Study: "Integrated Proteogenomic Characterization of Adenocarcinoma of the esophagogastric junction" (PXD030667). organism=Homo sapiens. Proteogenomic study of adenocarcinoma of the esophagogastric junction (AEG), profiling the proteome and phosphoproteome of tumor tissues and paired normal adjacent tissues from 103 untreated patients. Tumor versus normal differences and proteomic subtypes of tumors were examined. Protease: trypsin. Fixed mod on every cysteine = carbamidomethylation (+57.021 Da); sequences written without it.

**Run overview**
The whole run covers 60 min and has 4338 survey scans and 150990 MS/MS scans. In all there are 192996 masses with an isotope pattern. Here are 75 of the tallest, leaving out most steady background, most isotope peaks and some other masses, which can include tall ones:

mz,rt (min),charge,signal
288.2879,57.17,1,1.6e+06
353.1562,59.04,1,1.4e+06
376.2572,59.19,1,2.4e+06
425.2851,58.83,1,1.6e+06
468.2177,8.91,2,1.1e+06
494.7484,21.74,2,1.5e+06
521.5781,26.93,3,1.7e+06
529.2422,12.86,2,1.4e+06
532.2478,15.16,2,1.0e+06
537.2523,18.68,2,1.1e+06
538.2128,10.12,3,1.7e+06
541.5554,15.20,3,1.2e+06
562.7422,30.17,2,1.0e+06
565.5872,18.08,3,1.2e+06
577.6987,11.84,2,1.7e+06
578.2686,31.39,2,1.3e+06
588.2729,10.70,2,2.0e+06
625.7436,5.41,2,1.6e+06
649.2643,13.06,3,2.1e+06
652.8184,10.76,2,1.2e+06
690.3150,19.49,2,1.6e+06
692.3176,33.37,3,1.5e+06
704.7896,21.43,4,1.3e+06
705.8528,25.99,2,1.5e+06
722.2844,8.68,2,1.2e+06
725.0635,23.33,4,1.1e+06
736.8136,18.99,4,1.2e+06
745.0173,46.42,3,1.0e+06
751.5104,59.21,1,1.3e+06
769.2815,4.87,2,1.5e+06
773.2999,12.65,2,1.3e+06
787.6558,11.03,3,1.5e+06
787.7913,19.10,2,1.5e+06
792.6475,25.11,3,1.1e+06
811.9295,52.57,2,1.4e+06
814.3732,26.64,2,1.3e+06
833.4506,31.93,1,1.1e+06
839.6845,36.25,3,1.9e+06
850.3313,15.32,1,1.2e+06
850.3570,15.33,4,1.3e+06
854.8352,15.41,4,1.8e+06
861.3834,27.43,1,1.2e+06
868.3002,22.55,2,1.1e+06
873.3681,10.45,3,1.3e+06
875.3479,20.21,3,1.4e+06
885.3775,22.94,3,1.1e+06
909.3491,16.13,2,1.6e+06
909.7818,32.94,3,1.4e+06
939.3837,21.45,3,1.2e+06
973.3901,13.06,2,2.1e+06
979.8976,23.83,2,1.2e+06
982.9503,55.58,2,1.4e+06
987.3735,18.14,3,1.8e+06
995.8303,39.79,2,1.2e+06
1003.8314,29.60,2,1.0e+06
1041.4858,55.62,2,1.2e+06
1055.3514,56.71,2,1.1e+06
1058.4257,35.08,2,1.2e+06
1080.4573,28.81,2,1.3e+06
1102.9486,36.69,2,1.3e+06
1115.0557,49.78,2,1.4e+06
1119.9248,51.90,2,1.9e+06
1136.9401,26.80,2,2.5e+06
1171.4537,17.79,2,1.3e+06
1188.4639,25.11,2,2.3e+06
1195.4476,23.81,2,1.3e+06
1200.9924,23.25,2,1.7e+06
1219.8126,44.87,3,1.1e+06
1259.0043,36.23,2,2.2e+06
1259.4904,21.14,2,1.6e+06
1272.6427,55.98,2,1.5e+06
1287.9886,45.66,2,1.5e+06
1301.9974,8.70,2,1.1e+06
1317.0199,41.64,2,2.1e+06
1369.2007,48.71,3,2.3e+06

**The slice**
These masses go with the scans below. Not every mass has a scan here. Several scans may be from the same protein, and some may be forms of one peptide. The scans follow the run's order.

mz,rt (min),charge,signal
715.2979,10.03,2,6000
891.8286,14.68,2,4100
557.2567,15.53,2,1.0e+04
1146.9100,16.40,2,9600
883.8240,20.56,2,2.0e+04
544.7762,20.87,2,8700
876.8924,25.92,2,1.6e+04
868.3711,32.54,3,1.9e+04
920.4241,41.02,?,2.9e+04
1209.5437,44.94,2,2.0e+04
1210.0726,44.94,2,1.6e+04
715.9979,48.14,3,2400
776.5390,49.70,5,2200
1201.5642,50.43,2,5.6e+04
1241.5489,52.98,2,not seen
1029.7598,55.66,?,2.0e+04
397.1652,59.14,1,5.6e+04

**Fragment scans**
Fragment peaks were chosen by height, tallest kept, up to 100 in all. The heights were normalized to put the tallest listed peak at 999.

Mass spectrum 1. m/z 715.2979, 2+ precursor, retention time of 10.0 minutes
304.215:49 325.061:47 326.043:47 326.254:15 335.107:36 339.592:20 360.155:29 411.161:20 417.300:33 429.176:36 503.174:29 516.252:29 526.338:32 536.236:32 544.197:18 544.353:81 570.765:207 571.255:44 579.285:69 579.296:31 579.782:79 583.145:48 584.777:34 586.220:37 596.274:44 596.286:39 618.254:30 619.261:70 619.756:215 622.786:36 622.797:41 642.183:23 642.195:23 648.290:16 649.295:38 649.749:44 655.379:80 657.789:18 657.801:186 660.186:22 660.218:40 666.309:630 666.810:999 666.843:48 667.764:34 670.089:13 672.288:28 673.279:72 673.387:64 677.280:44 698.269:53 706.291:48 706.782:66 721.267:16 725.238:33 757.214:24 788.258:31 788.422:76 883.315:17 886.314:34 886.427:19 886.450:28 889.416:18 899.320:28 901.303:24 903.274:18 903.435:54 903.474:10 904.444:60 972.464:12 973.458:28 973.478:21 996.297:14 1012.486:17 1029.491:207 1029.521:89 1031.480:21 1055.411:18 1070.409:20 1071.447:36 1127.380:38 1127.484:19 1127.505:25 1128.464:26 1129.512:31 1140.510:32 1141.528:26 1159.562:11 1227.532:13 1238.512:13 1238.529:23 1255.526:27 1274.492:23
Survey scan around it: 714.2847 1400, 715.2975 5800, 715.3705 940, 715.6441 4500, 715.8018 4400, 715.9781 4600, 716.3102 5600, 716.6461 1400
Fragment annotation: 544.353 (y(4)); 673.387 (y(5) +E); 788.422 (y(6) +D); 903.435 (y(7) +D); 1127.484 (y(9) +GS[+79.9663]); 1255.526 (y(10) +Q); 360.155 (b(4)); 642.183 (b(6) +S[+79.9663]D); 757.214 (b(7) +D); 1127.380 (b(10) +EQI); 655.379 (y(5)-H2O); 886.427 (y(7)-NH3); 972.464 (y(8)-H3PO4); 1029.491 (y(9)-H3PO4); 1238.512 (y(10)-NH3); 579.285 (y(10)-H3PO4++); 619.261 (y(10)-H2O++); 619.756 (y(10)-NH3++); 622.797 (y(11)-H3PO4++); 429.176 (b(5)-H3PO4); 544.197 (b(6)-H3PO4); 788.258 (b(8)-H3PO4); 996.297 (b(9)-H2O); 666.309 (precursor-H3PO4++); 706.291 (precursor-H2O++); 706.782 (precursor-NH3++); 579.782 (y(10)-H3PO4++ iso1); 666.810 (precursor-H3PO4++ iso1); 904.444 (y(7) iso1)
Possible identities:
1. SSQGS[+79.9663]DDEQIKR	very strong, 99%

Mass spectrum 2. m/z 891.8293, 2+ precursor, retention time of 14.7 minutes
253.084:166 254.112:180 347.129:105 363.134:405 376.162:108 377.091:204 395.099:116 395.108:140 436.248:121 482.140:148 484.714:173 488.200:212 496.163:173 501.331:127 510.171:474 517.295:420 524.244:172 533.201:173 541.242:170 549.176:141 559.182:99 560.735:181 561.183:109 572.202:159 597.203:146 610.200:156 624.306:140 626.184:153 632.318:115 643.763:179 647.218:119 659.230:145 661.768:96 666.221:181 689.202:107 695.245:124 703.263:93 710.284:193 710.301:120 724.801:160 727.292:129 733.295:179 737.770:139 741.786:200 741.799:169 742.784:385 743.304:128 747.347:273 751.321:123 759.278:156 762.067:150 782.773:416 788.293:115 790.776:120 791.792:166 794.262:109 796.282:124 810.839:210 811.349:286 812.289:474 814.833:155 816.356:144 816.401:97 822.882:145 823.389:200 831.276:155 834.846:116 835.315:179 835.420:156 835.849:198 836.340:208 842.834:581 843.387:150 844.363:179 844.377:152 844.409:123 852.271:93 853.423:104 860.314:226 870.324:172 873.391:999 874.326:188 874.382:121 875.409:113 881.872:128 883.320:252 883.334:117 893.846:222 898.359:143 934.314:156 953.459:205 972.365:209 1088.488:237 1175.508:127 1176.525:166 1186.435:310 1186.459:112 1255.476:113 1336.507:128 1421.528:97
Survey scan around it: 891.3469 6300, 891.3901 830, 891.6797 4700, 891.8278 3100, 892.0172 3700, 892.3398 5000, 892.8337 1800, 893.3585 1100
Fragment annotation: 517.295 (y(4)); 632.318 (y(5) +D); 747.347 (y(6) +D); 1186.459 (y(10)); 790.776 (y(13)++ +CM[+15.9949]S); 363.134 (b(3) +TTC); 510.171 (b(4) +M[+15.9949]); 597.203 (b(5) +S); 812.289 (b(7) +SQ); 873.391 (y(8)-H3PO4); 1088.488 (y(10)-H3PO4); 1175.508 (y(11)-H3PO4); 1255.476 (y(11)-H2O); 661.768 (y(12)-H3PO4++); 741.799 (y(13)-H3PO4++); 533.201 (b(5)-CH4SO); 666.221 (b(6)-H2O); 852.271 (b(8)-NH3); 842.834 (precursor-H3PO4++); 883.320 (precursor-NH3++); 482.140 (internal CM[+15.9949]SS)
Possible identities:
1. TTCM[+15.9949]SSQGS[+79.9663]DDEQIK	very strong, 98%

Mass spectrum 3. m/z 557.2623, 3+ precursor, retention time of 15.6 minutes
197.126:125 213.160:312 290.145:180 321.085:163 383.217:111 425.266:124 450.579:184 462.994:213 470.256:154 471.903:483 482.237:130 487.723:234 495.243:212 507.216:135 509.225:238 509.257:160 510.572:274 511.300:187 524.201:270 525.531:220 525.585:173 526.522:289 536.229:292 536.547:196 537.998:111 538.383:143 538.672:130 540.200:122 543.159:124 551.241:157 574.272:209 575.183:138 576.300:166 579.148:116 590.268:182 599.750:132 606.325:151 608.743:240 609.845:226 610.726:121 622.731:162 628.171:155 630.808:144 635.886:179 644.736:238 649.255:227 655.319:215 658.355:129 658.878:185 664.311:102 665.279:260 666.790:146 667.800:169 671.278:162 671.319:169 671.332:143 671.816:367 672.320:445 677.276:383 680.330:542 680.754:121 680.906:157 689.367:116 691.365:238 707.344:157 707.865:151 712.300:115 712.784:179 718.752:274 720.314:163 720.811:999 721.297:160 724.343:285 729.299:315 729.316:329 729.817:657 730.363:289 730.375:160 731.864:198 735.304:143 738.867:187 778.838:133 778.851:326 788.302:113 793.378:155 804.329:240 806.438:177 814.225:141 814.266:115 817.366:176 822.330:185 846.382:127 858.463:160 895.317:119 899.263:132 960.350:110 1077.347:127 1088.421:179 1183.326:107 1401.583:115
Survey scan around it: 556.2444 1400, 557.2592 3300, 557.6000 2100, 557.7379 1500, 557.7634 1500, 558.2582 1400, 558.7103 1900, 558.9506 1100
Fragment annotation: 735.304 (y(6)); 822.330 (y(7) +S); 608.743 (y(10)++ +EQH); 665.279 (y(11)++ +I); 729.316 (y(12)++ +Q); 778.851 (y(13)++ +V); 213.160 (b(2) +IV); 509.257 (y(4)-H3PO4); 724.343 (y(7)-H3PO4); 804.329 (y(7)-H2O); 495.243 (y(9)-H3PO4++); 599.750 (y(10)-H2O++); 680.330 (y(12)-H3PO4++); 720.314 (y(12)-H2O++); 720.811 (y(12)-NH3++); 630.808 (b(12)-H3PO4++)
Possible identities:
1. IVQIEQHSGAS[+79.9663]QHR	strong, 85%
2. IVQIEQHS[+79.9663]GASQHR	very weak, 15%
Positional isomers that this scan does not fully resolve.

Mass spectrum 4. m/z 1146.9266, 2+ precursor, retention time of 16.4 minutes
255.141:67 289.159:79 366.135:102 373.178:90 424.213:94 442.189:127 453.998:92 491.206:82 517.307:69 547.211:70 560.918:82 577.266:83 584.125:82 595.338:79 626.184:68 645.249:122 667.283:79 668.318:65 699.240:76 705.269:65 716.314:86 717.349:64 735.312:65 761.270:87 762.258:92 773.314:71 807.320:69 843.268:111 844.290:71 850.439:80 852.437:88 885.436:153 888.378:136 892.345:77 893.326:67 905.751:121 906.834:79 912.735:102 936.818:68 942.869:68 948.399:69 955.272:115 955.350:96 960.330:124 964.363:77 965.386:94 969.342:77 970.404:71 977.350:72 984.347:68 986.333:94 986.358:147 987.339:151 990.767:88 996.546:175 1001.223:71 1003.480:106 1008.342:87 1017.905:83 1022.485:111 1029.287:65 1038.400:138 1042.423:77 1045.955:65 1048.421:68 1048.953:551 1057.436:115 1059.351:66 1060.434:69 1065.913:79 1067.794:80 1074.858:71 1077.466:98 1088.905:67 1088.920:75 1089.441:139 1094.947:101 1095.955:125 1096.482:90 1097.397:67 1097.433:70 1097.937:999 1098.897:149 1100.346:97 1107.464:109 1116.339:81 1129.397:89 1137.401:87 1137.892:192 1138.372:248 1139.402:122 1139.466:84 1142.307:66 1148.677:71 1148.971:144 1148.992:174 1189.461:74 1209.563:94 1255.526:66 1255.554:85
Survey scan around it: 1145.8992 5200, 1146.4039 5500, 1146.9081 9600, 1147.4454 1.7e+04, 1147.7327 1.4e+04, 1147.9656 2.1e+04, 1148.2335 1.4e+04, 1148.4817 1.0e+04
Fragment annotation: 289.159 (y(2) +NR); 885.436 (b(8)); 1022.485 (b(9) +H); 373.178 (y(3)-NH3); 960.330 (y(16)-NH3++); 977.350 (y(17)-H3PO4++); 843.268 (b(14)-NH3++); 1097.937 (precursor-H3PO4++)
Possible identities:
1. LKDGIQDDHES[+79.9663]CGS[+79.9663]NSTNR	very weak, 20%
2. LKDGIQDDHES[+79.9663]CGSNS[+79.9663]TNR	very weak, 10%
3. LKDGIQDDHESCGS[+79.9663]NS[+79.9663]TNR	very weak, 5%
4. LKDGIQDDHES[+79.9663]CGSNST[+79.9663]NR	very weak, 5%
Positional isomers that this scan does not fully resolve.

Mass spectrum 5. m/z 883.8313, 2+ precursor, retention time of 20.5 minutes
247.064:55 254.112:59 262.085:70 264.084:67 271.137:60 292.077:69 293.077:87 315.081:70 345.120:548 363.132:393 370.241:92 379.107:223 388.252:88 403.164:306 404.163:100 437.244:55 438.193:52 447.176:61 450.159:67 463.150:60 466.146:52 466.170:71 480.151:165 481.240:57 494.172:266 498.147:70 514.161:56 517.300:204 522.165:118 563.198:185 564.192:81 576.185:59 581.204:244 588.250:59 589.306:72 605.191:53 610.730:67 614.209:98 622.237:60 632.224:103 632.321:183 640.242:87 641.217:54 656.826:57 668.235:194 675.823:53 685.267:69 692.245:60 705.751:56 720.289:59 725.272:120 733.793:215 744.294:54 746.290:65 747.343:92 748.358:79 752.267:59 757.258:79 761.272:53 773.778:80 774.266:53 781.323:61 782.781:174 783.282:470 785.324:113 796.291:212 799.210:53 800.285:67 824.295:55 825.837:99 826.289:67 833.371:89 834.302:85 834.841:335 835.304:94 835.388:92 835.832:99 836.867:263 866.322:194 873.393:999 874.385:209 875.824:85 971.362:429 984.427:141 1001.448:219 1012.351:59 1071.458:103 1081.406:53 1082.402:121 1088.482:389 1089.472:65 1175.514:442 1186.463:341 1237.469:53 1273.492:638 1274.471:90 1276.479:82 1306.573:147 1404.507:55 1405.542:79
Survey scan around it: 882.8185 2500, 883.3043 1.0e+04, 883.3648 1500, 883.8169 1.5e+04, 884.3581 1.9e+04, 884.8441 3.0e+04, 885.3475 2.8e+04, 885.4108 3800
Compared with scan 2, the neutral mass is about 16.00 Da lighter. Recurring here: scan 2's b(3), y(4), y(5), y(6) and y(10). Shifted by that mass, divided by the ion's charge: scan 2's b(4) to 494.172, b(5) to 581.204, b(7) to 796.291, y(13)++ to 782.781.
Fragment annotation: 388.252 (y(3) +QIK); 517.300 (y(4) +E); 632.321 (y(5) +D); 747.343 (y(6) +D); 971.362 (y(8) +GS[+79.9663]); 1186.463 (y(10) +SQ); 1273.492 (y(11) +S); 1404.507 (y(12) +M); 782.781 (y(13)++ +C); 363.132 (b(3) +TTC); 494.172 (b(4) +M); 581.204 (b(5) +S); 668.235 (b(6) +S); 796.291 (b(7) +Q); 370.241 (y(3)-H2O); 873.393 (y(8)-H3PO4); 1001.448 (y(9)-H3PO4); 1081.406 (y(9)-H2O); 1082.402 (y(9)-NH3); 1088.482 (y(10)-H3PO4); 1175.514 (y(11)-H3PO4); 588.250 (y(11)-H3PO4++); 733.793 (y(13)-H3PO4++); 773.778 (y(13)-H2O++); 774.266 (y(13)-NH3++); 824.295 (y(14)-H2O++); 345.120 (b(3)-H2O); 563.198 (b(5)-H2O); 835.304 (b(8)-H2O); 640.242 (a(6)); 834.841 (precursor-H3PO4++); 262.085 (internal TC); 264.084 (internal CM-CO); 292.077 (internal CM); 379.107 (internal CMS)
Possible identities:
1. TTCMSSQGS[+79.9663]DDEQIK	very strong, 99%

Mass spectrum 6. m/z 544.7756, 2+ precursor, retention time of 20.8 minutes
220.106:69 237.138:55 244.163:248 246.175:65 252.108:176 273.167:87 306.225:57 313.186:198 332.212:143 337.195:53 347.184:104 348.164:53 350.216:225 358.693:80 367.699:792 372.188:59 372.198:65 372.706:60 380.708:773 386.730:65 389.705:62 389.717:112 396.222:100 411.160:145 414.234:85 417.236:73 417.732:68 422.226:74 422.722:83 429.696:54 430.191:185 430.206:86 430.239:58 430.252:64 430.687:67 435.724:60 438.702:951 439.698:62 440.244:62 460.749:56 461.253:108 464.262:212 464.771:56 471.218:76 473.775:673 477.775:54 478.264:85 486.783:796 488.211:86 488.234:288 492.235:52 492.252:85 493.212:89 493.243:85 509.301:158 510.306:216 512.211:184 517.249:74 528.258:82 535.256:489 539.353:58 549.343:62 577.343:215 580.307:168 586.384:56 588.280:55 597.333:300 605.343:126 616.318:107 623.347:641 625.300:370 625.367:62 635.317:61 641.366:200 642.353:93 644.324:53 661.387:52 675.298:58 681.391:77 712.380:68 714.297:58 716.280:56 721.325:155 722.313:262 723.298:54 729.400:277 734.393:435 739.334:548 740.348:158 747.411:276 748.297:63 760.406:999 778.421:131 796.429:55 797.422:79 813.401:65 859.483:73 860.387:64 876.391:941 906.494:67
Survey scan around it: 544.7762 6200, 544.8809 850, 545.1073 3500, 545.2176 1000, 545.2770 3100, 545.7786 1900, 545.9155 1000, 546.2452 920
Fragment annotation: 244.163 (y(2) +PK); 411.160 (y(3) +S[+79.9663]); 512.211 (y(4) +T); 625.300 (y(5) +L); 739.334 (y(6) +N); 876.391 (y(7) +H); 438.702 (y(7)++); 488.234 (y(8)++ +V); 350.216 (b(3) +LVH); 464.262 (b(4) +N); 577.343 (b(5) +L); 313.186 (y(3)-H3PO4); 414.234 (y(4)-H3PO4); 641.366 (y(6)-H3PO4); 721.325 (y(6)-H2O); 722.313 (y(6)-NH3); 778.421 (y(7)-H3PO4); 389.717 (y(7)-H3PO4++); 429.696 (y(7)-H2O++); 430.191 (y(7)-NH3++); 332.212 (b(3)-H2O); 747.411 (b(7)-H3PO4)
Possible identities:
1. LVHNLTS[+79.9663]PK	strong, 95%

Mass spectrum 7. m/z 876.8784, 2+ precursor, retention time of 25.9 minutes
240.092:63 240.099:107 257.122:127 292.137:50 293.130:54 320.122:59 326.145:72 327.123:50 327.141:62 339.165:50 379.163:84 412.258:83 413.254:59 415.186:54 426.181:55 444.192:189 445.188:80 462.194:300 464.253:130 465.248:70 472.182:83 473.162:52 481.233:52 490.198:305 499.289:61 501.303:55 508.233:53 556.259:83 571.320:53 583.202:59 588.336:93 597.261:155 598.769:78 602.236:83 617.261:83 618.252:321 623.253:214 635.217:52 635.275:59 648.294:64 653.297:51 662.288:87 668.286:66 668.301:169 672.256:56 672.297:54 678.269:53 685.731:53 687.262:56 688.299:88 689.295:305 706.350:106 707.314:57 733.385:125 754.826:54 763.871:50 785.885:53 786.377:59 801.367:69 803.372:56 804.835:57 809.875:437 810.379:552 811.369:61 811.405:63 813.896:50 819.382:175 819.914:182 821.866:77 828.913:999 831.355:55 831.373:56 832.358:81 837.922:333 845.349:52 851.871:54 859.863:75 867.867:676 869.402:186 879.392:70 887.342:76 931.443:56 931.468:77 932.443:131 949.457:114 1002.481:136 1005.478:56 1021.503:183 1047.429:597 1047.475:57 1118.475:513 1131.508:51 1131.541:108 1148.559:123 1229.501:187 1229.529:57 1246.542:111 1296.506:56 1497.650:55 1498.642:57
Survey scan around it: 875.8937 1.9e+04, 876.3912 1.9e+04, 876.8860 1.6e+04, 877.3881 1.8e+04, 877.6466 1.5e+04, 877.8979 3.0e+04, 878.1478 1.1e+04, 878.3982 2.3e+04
Fragment annotation: 597.261 (y(5)); 668.301 (y(6) +A); 831.373 (y(7) +Y); 1047.429 (y(9) +SE); 1118.475 (y(10) +A); 1246.542 (y(11) +Q); 257.122 (b(2) +QQ); 635.275 (b(5) +SYQ); 412.258 (y(4)-H3PO4); 499.289 (y(5)-H3PO4); 733.385 (y(7)-H3PO4); 949.457 (y(9)-H3PO4); 1148.559 (y(11)-H3PO4); 1229.501 (y(11)-NH3); 763.871 (y(14)-H3PO4++); 240.099 (b(2)-NH3); 326.145 (b(3)-H2O); 327.123 (b(3)-NH3); 490.198 (b(4)-NH3); 617.261 (b(5)-H2O); 618.252 (b(5)-NH3); 688.299 (b(6)-H2O); 689.295 (b(6)-NH3); 867.867 (precursor-H2O++)
Possible identities:
1. QQSYQASEYASS[+79.9663]PVK	strong, 90%
2. QQSYQASEYAS[+79.9663]SPVK	very weak, 10%
Positional isomers that this scan does not fully resolve.

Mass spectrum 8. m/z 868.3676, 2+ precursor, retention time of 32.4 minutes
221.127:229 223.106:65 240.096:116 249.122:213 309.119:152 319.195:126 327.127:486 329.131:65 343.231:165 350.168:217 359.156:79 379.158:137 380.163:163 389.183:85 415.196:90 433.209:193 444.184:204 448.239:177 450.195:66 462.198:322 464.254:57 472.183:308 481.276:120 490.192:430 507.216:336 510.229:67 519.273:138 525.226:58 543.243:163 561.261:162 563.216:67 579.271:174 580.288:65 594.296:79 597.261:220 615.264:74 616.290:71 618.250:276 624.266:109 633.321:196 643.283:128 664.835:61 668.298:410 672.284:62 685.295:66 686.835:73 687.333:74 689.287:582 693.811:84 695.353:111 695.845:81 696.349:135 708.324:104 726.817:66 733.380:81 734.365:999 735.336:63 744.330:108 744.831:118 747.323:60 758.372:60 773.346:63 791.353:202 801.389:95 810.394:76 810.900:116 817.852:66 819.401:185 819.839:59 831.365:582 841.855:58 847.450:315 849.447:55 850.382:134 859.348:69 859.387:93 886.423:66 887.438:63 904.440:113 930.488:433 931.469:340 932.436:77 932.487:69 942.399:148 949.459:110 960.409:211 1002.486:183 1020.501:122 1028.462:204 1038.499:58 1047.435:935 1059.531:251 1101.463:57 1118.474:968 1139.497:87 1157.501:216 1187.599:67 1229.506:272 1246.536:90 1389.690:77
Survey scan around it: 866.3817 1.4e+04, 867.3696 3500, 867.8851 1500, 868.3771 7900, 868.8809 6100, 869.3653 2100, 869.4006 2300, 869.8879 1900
Against scan 7, the neutral mass is about 17.02 Da lighter. Recurring here: scan 7's y(5), y(6), y(7), y(9), y(10) and y(11). Moved by the same mass: scan 7's b(2) to 240.096, b(5) to 618.250.
Fragment annotation: 343.231 (y(3) +PVK); 510.229 (y(4) +S[+79.9663]); 597.261 (y(5) +S); 668.298 (y(6) +A); 831.365 (y(7) +Y); 960.409 (y(8) +E); 1047.435 (y(9) +S); 1118.474 (y(10) +A); 1246.536 (y(11) +Q); 240.096 (b(2) +[-17.0265]-QQ); 327.127 (b(3) +S); 490.192 (b(4) +Y); 618.250 (b(5) +Q); 689.287 (b(6) +A); 733.380 (y(7)-H3PO4); 942.399 (y(8)-H2O); 949.459 (y(9)-H3PO4); 1020.501 (y(10)-H3PO4); 1229.506 (y(11)-NH3); 615.264 (y(11)-NH3++); 309.119 (b(3)-H2O); 472.183 (b(4)-H2O); 462.198 (a(4)); 859.348 (precursor-H2O++); 379.158 (internal QSY); 450.195 (internal SYQA); 507.216 (internal QSYQ)
Possible identities:
1. [-17.0265]-QQSYQASEYASS[+79.9663]PVK	very strong, 98%

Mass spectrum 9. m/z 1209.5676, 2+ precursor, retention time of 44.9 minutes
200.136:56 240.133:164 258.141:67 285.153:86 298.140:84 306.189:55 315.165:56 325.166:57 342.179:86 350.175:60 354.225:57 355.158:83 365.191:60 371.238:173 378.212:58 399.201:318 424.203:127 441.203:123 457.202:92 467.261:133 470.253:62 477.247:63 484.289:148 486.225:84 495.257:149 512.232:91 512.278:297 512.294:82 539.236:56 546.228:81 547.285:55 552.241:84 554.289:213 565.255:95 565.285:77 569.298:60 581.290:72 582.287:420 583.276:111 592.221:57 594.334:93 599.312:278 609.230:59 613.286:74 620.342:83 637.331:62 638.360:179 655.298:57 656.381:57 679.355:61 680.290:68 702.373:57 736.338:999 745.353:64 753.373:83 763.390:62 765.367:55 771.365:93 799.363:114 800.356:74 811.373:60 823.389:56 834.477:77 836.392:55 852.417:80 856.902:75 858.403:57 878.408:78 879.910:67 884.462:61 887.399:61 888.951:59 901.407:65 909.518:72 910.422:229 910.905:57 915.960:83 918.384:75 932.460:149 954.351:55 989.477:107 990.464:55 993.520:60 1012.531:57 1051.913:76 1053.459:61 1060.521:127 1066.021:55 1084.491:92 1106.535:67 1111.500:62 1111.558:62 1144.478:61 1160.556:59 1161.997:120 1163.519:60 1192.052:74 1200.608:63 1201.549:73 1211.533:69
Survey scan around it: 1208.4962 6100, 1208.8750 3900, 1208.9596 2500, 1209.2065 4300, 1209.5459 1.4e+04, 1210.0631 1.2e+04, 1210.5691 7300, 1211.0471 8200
Fragment annotation: 371.238 (y(3) +PVR); 736.338 (y(6) +PTS[+79.9663]); 932.460 (y(8) +PV); 989.477 (y(9) +G); 1060.521 (y(10) +A); 811.373 (y(15)++); 910.422 (y(17)++ +PT); 285.153 (b(3) +GNL); 399.201 (b(4) +N); 512.278 (b(5) +L); 599.312 (b(6) +S); 884.462 (b(9) +PTS); 638.360 (y(6)-H3PO4); 834.477 (y(8)-H3PO4); 901.407 (y(17)-H2O++); 495.257 (b(5)-NH3); 582.287 (b(6)-NH3); 484.289 (a(5)); 315.165 (internal NLS); 342.179 (internal NLN); 512.232 (internal PTSPE); 613.286 (internal PTSPET)
Possible identities:
1. GNLNLSPTSPETM[+15.9949]AGPVPTS[+79.9663]PVR	strong, 95%

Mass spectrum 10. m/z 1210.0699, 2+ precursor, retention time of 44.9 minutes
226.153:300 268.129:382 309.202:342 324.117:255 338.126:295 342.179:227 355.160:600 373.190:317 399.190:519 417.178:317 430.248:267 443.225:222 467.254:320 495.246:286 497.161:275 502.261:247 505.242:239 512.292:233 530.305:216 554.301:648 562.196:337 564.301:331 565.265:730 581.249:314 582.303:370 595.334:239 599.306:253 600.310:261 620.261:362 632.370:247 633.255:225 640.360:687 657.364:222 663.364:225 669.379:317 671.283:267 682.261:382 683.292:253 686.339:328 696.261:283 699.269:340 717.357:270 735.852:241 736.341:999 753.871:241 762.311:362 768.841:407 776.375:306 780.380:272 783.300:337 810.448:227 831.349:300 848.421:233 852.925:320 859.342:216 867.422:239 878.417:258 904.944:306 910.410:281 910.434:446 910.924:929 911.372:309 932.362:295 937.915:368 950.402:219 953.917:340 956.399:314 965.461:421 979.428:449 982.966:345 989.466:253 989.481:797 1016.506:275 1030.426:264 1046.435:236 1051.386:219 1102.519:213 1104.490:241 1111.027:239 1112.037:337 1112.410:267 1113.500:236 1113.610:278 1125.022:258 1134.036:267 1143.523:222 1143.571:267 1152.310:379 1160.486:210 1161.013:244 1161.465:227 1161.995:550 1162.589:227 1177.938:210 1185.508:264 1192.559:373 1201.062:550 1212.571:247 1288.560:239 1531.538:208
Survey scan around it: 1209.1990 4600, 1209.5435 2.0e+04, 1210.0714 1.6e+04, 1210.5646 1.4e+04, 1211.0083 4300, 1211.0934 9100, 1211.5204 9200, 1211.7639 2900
Fragment annotation: none made
Possible identities: no peptide assigned

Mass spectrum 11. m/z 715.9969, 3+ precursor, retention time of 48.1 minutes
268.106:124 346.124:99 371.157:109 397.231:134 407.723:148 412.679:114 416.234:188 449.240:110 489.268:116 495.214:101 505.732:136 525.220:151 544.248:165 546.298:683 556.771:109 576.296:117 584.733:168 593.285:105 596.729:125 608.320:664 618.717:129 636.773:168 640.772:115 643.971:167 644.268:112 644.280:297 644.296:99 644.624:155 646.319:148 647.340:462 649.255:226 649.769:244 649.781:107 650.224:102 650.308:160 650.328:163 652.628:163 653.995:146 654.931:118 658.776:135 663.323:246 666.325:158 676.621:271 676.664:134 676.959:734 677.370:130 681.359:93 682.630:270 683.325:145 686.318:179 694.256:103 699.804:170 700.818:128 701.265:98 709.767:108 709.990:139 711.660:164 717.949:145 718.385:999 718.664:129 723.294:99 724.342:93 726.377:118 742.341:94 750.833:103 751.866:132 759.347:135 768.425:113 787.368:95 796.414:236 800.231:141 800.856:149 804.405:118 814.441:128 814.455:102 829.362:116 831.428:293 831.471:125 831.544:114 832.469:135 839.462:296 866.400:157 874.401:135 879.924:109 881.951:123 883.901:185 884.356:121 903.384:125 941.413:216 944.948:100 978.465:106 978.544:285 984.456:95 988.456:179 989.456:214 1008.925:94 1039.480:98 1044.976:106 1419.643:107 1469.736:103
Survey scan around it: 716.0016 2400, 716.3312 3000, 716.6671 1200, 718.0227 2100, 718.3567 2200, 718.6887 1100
Fragment annotation: 546.298 (y(5)); 647.340 (y(6) +T); 718.385 (y(7) +A); 831.471 (y(8) +L); 416.234 (y(8)++); 978.544 (y(9) +F); 584.733 (b(10)++); 800.856 (b(14)++); 829.362 (b(15)++ +G); 814.441 (y(8)-NH3); 407.723 (y(8)-NH3++); 978.465 (y(17)-H2O++); 371.157 (b(4)-H2O); 649.255 (b(11)-H2O++); 649.769 (b(11)-NH3++); 751.866 (b(14)-H3PO4++); 709.990 (precursor-H2O+++); 832.469 (y(8) iso1)
Possible identities:
1. ATSEIFHS[+79.9663]QSFLATGSNLR	weak, 40%
2. ATS[+79.9663]EIFHSQSFLATGSNLR	very weak, 25%
3. ATSEIFHSQS[+79.9663]FLATGSNLR	very weak, 15%
4. AT[+79.9663]SEIFHSQSFLATGSNLR	very weak, 5%
Positional isomers that this scan does not fully resolve.

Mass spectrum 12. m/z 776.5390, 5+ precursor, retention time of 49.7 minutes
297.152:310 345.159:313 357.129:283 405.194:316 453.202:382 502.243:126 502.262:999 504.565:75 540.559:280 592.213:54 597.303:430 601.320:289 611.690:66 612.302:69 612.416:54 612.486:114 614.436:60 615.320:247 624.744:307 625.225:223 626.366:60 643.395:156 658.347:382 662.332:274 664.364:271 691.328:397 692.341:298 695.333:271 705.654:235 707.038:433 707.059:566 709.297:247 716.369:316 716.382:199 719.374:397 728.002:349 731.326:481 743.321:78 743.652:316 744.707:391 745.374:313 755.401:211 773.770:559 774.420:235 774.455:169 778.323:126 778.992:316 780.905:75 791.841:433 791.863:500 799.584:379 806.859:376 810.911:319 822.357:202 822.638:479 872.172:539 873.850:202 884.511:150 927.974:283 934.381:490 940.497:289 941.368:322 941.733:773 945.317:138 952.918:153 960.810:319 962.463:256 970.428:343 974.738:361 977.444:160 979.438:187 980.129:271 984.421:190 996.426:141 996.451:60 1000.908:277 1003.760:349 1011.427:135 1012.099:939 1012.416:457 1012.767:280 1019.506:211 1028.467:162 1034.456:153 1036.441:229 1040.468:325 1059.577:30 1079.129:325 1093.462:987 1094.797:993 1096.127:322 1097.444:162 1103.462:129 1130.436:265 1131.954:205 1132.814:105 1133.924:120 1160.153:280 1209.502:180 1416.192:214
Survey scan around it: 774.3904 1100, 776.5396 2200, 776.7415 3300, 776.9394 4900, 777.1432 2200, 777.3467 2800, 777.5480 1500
Fragment annotation: none made
Possible identities: no reliable match

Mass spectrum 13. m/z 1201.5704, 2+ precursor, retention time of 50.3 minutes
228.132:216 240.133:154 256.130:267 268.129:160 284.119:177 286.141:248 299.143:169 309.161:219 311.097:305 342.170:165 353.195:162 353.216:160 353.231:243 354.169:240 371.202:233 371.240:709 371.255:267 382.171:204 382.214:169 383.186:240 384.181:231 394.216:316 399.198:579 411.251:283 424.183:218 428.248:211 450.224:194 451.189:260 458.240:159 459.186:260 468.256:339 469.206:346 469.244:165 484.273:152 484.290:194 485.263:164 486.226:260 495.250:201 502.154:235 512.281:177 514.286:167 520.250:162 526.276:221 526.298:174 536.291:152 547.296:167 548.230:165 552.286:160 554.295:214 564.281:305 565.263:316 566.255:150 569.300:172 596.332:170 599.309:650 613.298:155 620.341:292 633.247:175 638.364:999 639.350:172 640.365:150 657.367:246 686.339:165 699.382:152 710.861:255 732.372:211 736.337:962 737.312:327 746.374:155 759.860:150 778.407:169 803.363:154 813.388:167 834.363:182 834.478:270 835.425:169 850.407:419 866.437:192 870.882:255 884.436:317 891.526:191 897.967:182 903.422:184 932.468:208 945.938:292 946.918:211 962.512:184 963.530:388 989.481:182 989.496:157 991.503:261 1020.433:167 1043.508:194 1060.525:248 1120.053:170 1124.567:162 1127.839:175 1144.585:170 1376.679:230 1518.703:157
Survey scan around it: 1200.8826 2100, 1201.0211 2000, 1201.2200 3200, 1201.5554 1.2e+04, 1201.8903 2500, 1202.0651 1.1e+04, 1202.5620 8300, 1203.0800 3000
Against scan 9, the neutral mass is about 15.99 Da lighter. Shared peaks include scan 9's b(4), b(5), b(6), y(3), y(6), y(8), y(9) and y(10). Moved by the same mass, divided by the ion's charge: that scan's y(15)++ to 803.363.
Fragment annotation: 371.240 (y(3) +PVR); 736.337 (y(6) +PTS[+79.9663]); 932.468 (y(8) +PV); 989.481 (y(9) +G); 1060.525 (y(10) +A); 1518.703 (y(14)); 759.860 (y(14)++); 803.363 (y(15)++ +S); 945.938 (y(18)++ +SPT); 399.198 (b(4)); 512.281 (b(5) +L); 599.309 (b(6) +S); 884.436 (b(9) +PTS); 353.231 (y(3)-H2O); 638.364 (y(6)-H3PO4); 834.478 (y(8)-H3PO4); 1043.508 (y(10)-NH3); 547.296 (y(11)-H3PO4++); 710.861 (y(14)-H3PO4++); 268.129 (b(3)-NH3); 382.171 (b(4)-NH3); 495.250 (b(5)-NH3); 866.437 (b(9)-H2O); 371.202 (a(4)); 484.290 (a(5)); 286.141 (internal SPT); 428.248 (internal LNLS)
Possible identities:
1. GNLNLSPTSPETMAGPVPTS[+79.9663]PVR	strong, 95%

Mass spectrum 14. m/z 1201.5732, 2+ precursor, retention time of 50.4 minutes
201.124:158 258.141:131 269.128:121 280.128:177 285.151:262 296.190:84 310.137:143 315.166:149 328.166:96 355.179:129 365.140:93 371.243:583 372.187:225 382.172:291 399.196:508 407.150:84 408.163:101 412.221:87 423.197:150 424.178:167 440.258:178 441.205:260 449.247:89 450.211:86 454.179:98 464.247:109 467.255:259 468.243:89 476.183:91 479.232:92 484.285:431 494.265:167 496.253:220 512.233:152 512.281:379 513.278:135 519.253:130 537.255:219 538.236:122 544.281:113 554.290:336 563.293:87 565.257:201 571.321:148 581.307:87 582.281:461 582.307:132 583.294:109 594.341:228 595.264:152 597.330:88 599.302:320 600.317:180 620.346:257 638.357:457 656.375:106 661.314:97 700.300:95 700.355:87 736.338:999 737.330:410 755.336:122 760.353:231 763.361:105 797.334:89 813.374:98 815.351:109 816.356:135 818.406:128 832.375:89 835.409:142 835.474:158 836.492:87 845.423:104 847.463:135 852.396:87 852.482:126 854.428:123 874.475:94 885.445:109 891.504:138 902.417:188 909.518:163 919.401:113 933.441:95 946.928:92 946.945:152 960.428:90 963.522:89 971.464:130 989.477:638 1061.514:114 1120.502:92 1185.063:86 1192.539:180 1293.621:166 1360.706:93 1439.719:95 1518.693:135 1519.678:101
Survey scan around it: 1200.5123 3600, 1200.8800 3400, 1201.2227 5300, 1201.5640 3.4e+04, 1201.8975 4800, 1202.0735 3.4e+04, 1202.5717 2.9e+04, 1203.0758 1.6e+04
Same precursor as scan 13 and at about the same time. The peaks in common include scan 13's b(4), b(5), y(3), y(6), y(9) and y(14).
Fragment annotation: 371.243 (y(3) +PVR); 538.236 (y(4) +S[+79.9663]); 736.338 (y(6) +PT); 835.409 (y(7) +V); 989.477 (y(9) +GP); 1518.693 (y(14)); 902.417 (y(17)++ +PTS); 285.151 (b(3) +GNL); 399.196 (b(4) +N); 512.281 (b(5) +L); 440.258 (y(4)-H3PO4); 638.357 (y(6)-H3PO4); 891.504 (y(9)-H3PO4); 971.464 (y(9)-H2O); 382.172 (b(4)-NH3); 494.265 (b(5)-H2O); 581.307 (b(6)-H2O); 582.281 (b(6)-NH3); 484.285 (a(5)); 315.166 (internal NLS); 412.221 (internal NLSP); 512.233 (internal PTSPE)
Possible identities:
1. GNLNLSPTSPETMAGPVPTS[+79.9663]PVR	strong, 90%

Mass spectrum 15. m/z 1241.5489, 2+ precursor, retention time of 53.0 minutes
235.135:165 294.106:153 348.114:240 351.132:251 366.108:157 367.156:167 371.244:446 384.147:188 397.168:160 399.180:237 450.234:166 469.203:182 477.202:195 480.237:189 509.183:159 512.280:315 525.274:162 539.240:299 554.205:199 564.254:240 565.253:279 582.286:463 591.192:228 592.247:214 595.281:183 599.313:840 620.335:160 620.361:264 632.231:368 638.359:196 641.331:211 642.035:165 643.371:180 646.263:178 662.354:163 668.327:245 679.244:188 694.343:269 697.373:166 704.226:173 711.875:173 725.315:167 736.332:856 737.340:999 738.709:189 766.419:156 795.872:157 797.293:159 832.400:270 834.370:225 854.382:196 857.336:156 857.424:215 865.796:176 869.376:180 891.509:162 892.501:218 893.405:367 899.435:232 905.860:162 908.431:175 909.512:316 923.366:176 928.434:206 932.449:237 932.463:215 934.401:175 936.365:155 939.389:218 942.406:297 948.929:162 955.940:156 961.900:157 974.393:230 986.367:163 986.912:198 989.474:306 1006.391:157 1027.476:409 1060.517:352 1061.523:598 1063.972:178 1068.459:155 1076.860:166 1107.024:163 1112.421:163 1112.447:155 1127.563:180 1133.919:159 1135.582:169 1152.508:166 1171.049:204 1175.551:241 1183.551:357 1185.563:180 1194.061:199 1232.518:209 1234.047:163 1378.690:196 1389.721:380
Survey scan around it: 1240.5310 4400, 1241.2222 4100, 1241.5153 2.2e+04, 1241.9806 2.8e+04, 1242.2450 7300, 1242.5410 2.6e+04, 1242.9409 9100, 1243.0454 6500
Against scan 14, this peptide measures about 79.95 Da heavier. Recurring here: scan 14's b(5), y(3), y(6) and y(9). Shifted by that mass, divided by the ion's charge: scan 14's y(17)++ to 942.406.
Fragment annotation: 371.244 (y(3) +PVR); 736.332 (y(6) +PTS[+79.9663]); 932.463 (y(8) +PV); 989.474 (y(9) +G); 1060.517 (y(10) +A); 942.406 (y(17)++); 512.280 (b(5)); 599.313 (b(6) +S); 638.359 (y(6)-H3PO4); 891.509 (y(9)-H3PO4); 893.405 (y(17)-H3PO4++); 1107.024 (y(21)-H3PO4++); 582.286 (b(6)-NH3); 366.108 (internal PTS[+79.9663])
Possible identities:
1. GNLNLSPTS[+79.9663]PETMAGPVPTS[+79.9663]PVR	weak, 60%
2. GNLNLSPTSPET[+79.9663]MAGPVPTS[+79.9663]PVR	very weak, 20%
3. GNLNLSPT[+79.9663]SPETMAGPVPTS[+79.9663]PVR	very weak, 5%
Positional isomers that this scan does not fully resolve.

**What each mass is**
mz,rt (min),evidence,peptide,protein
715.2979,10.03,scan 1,SSQGS[+79.9663]DDEQIKR,SEPTIN10
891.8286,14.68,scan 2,TTCM[+15.9949]SSQGS[+79.9663]DDEQIK,SEPTIN10
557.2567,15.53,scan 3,IVQIEQHSGAS[+79.9663]QHR (site uncertain),VPS13B
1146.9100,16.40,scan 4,LKDGIQDDHES[+79.9663]CGS[+79.9663]NSTNR (only a guess),"VPS13B, if the peptide is right"
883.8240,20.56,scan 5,TTCMSSQGS[+79.9663]DDEQIK,SEPTIN10
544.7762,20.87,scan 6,LVHNLTS[+79.9663]PK,VPS13B
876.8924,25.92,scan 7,QQSYQASEYASS[+79.9663]PVK (site uncertain),VPS13B
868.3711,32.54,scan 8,[-17.0265]-QQSYQASEYASS[+79.9663]PVK,VPS13B
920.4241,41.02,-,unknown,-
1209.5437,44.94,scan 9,GNLNLSPTSPETM[+15.9949]AGPVPTS[+79.9663]PVR,VPS13B
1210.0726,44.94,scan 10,unknown,-
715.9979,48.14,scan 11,ATSEIFHS[+79.9663]QSFLATGSNLR (site uncertain),SEPTIN10
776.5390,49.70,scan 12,unknown,-
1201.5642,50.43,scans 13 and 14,GNLNLSPTSPETMAGPVPTS[+79.9663]PVR,VPS13B
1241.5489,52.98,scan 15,GNLNLSPTS[+79.9663]PETMAGPVPTS[+79.9663]PVR (site uncertain),VPS13B
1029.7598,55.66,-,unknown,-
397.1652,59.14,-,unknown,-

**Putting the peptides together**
- Scans 1, 2, 5 and 11: 3 peptides of Septin-10 (SEPTIN10, Q9P0V9). These scans cover residues 20-35 and 425-443 of its 454 residues.
- Scans 3, 6, 7, 8, 9, 13, 14 and 15: 4 peptides of Intermembrane lipid transfer protein VPS13B (VPS13B, Q7Z7G8). These scans cover residues 1008-1022, 1244-1266, 1805-1818 and 3046-3054 of its 4022 residues. Scan 4 may belong here too.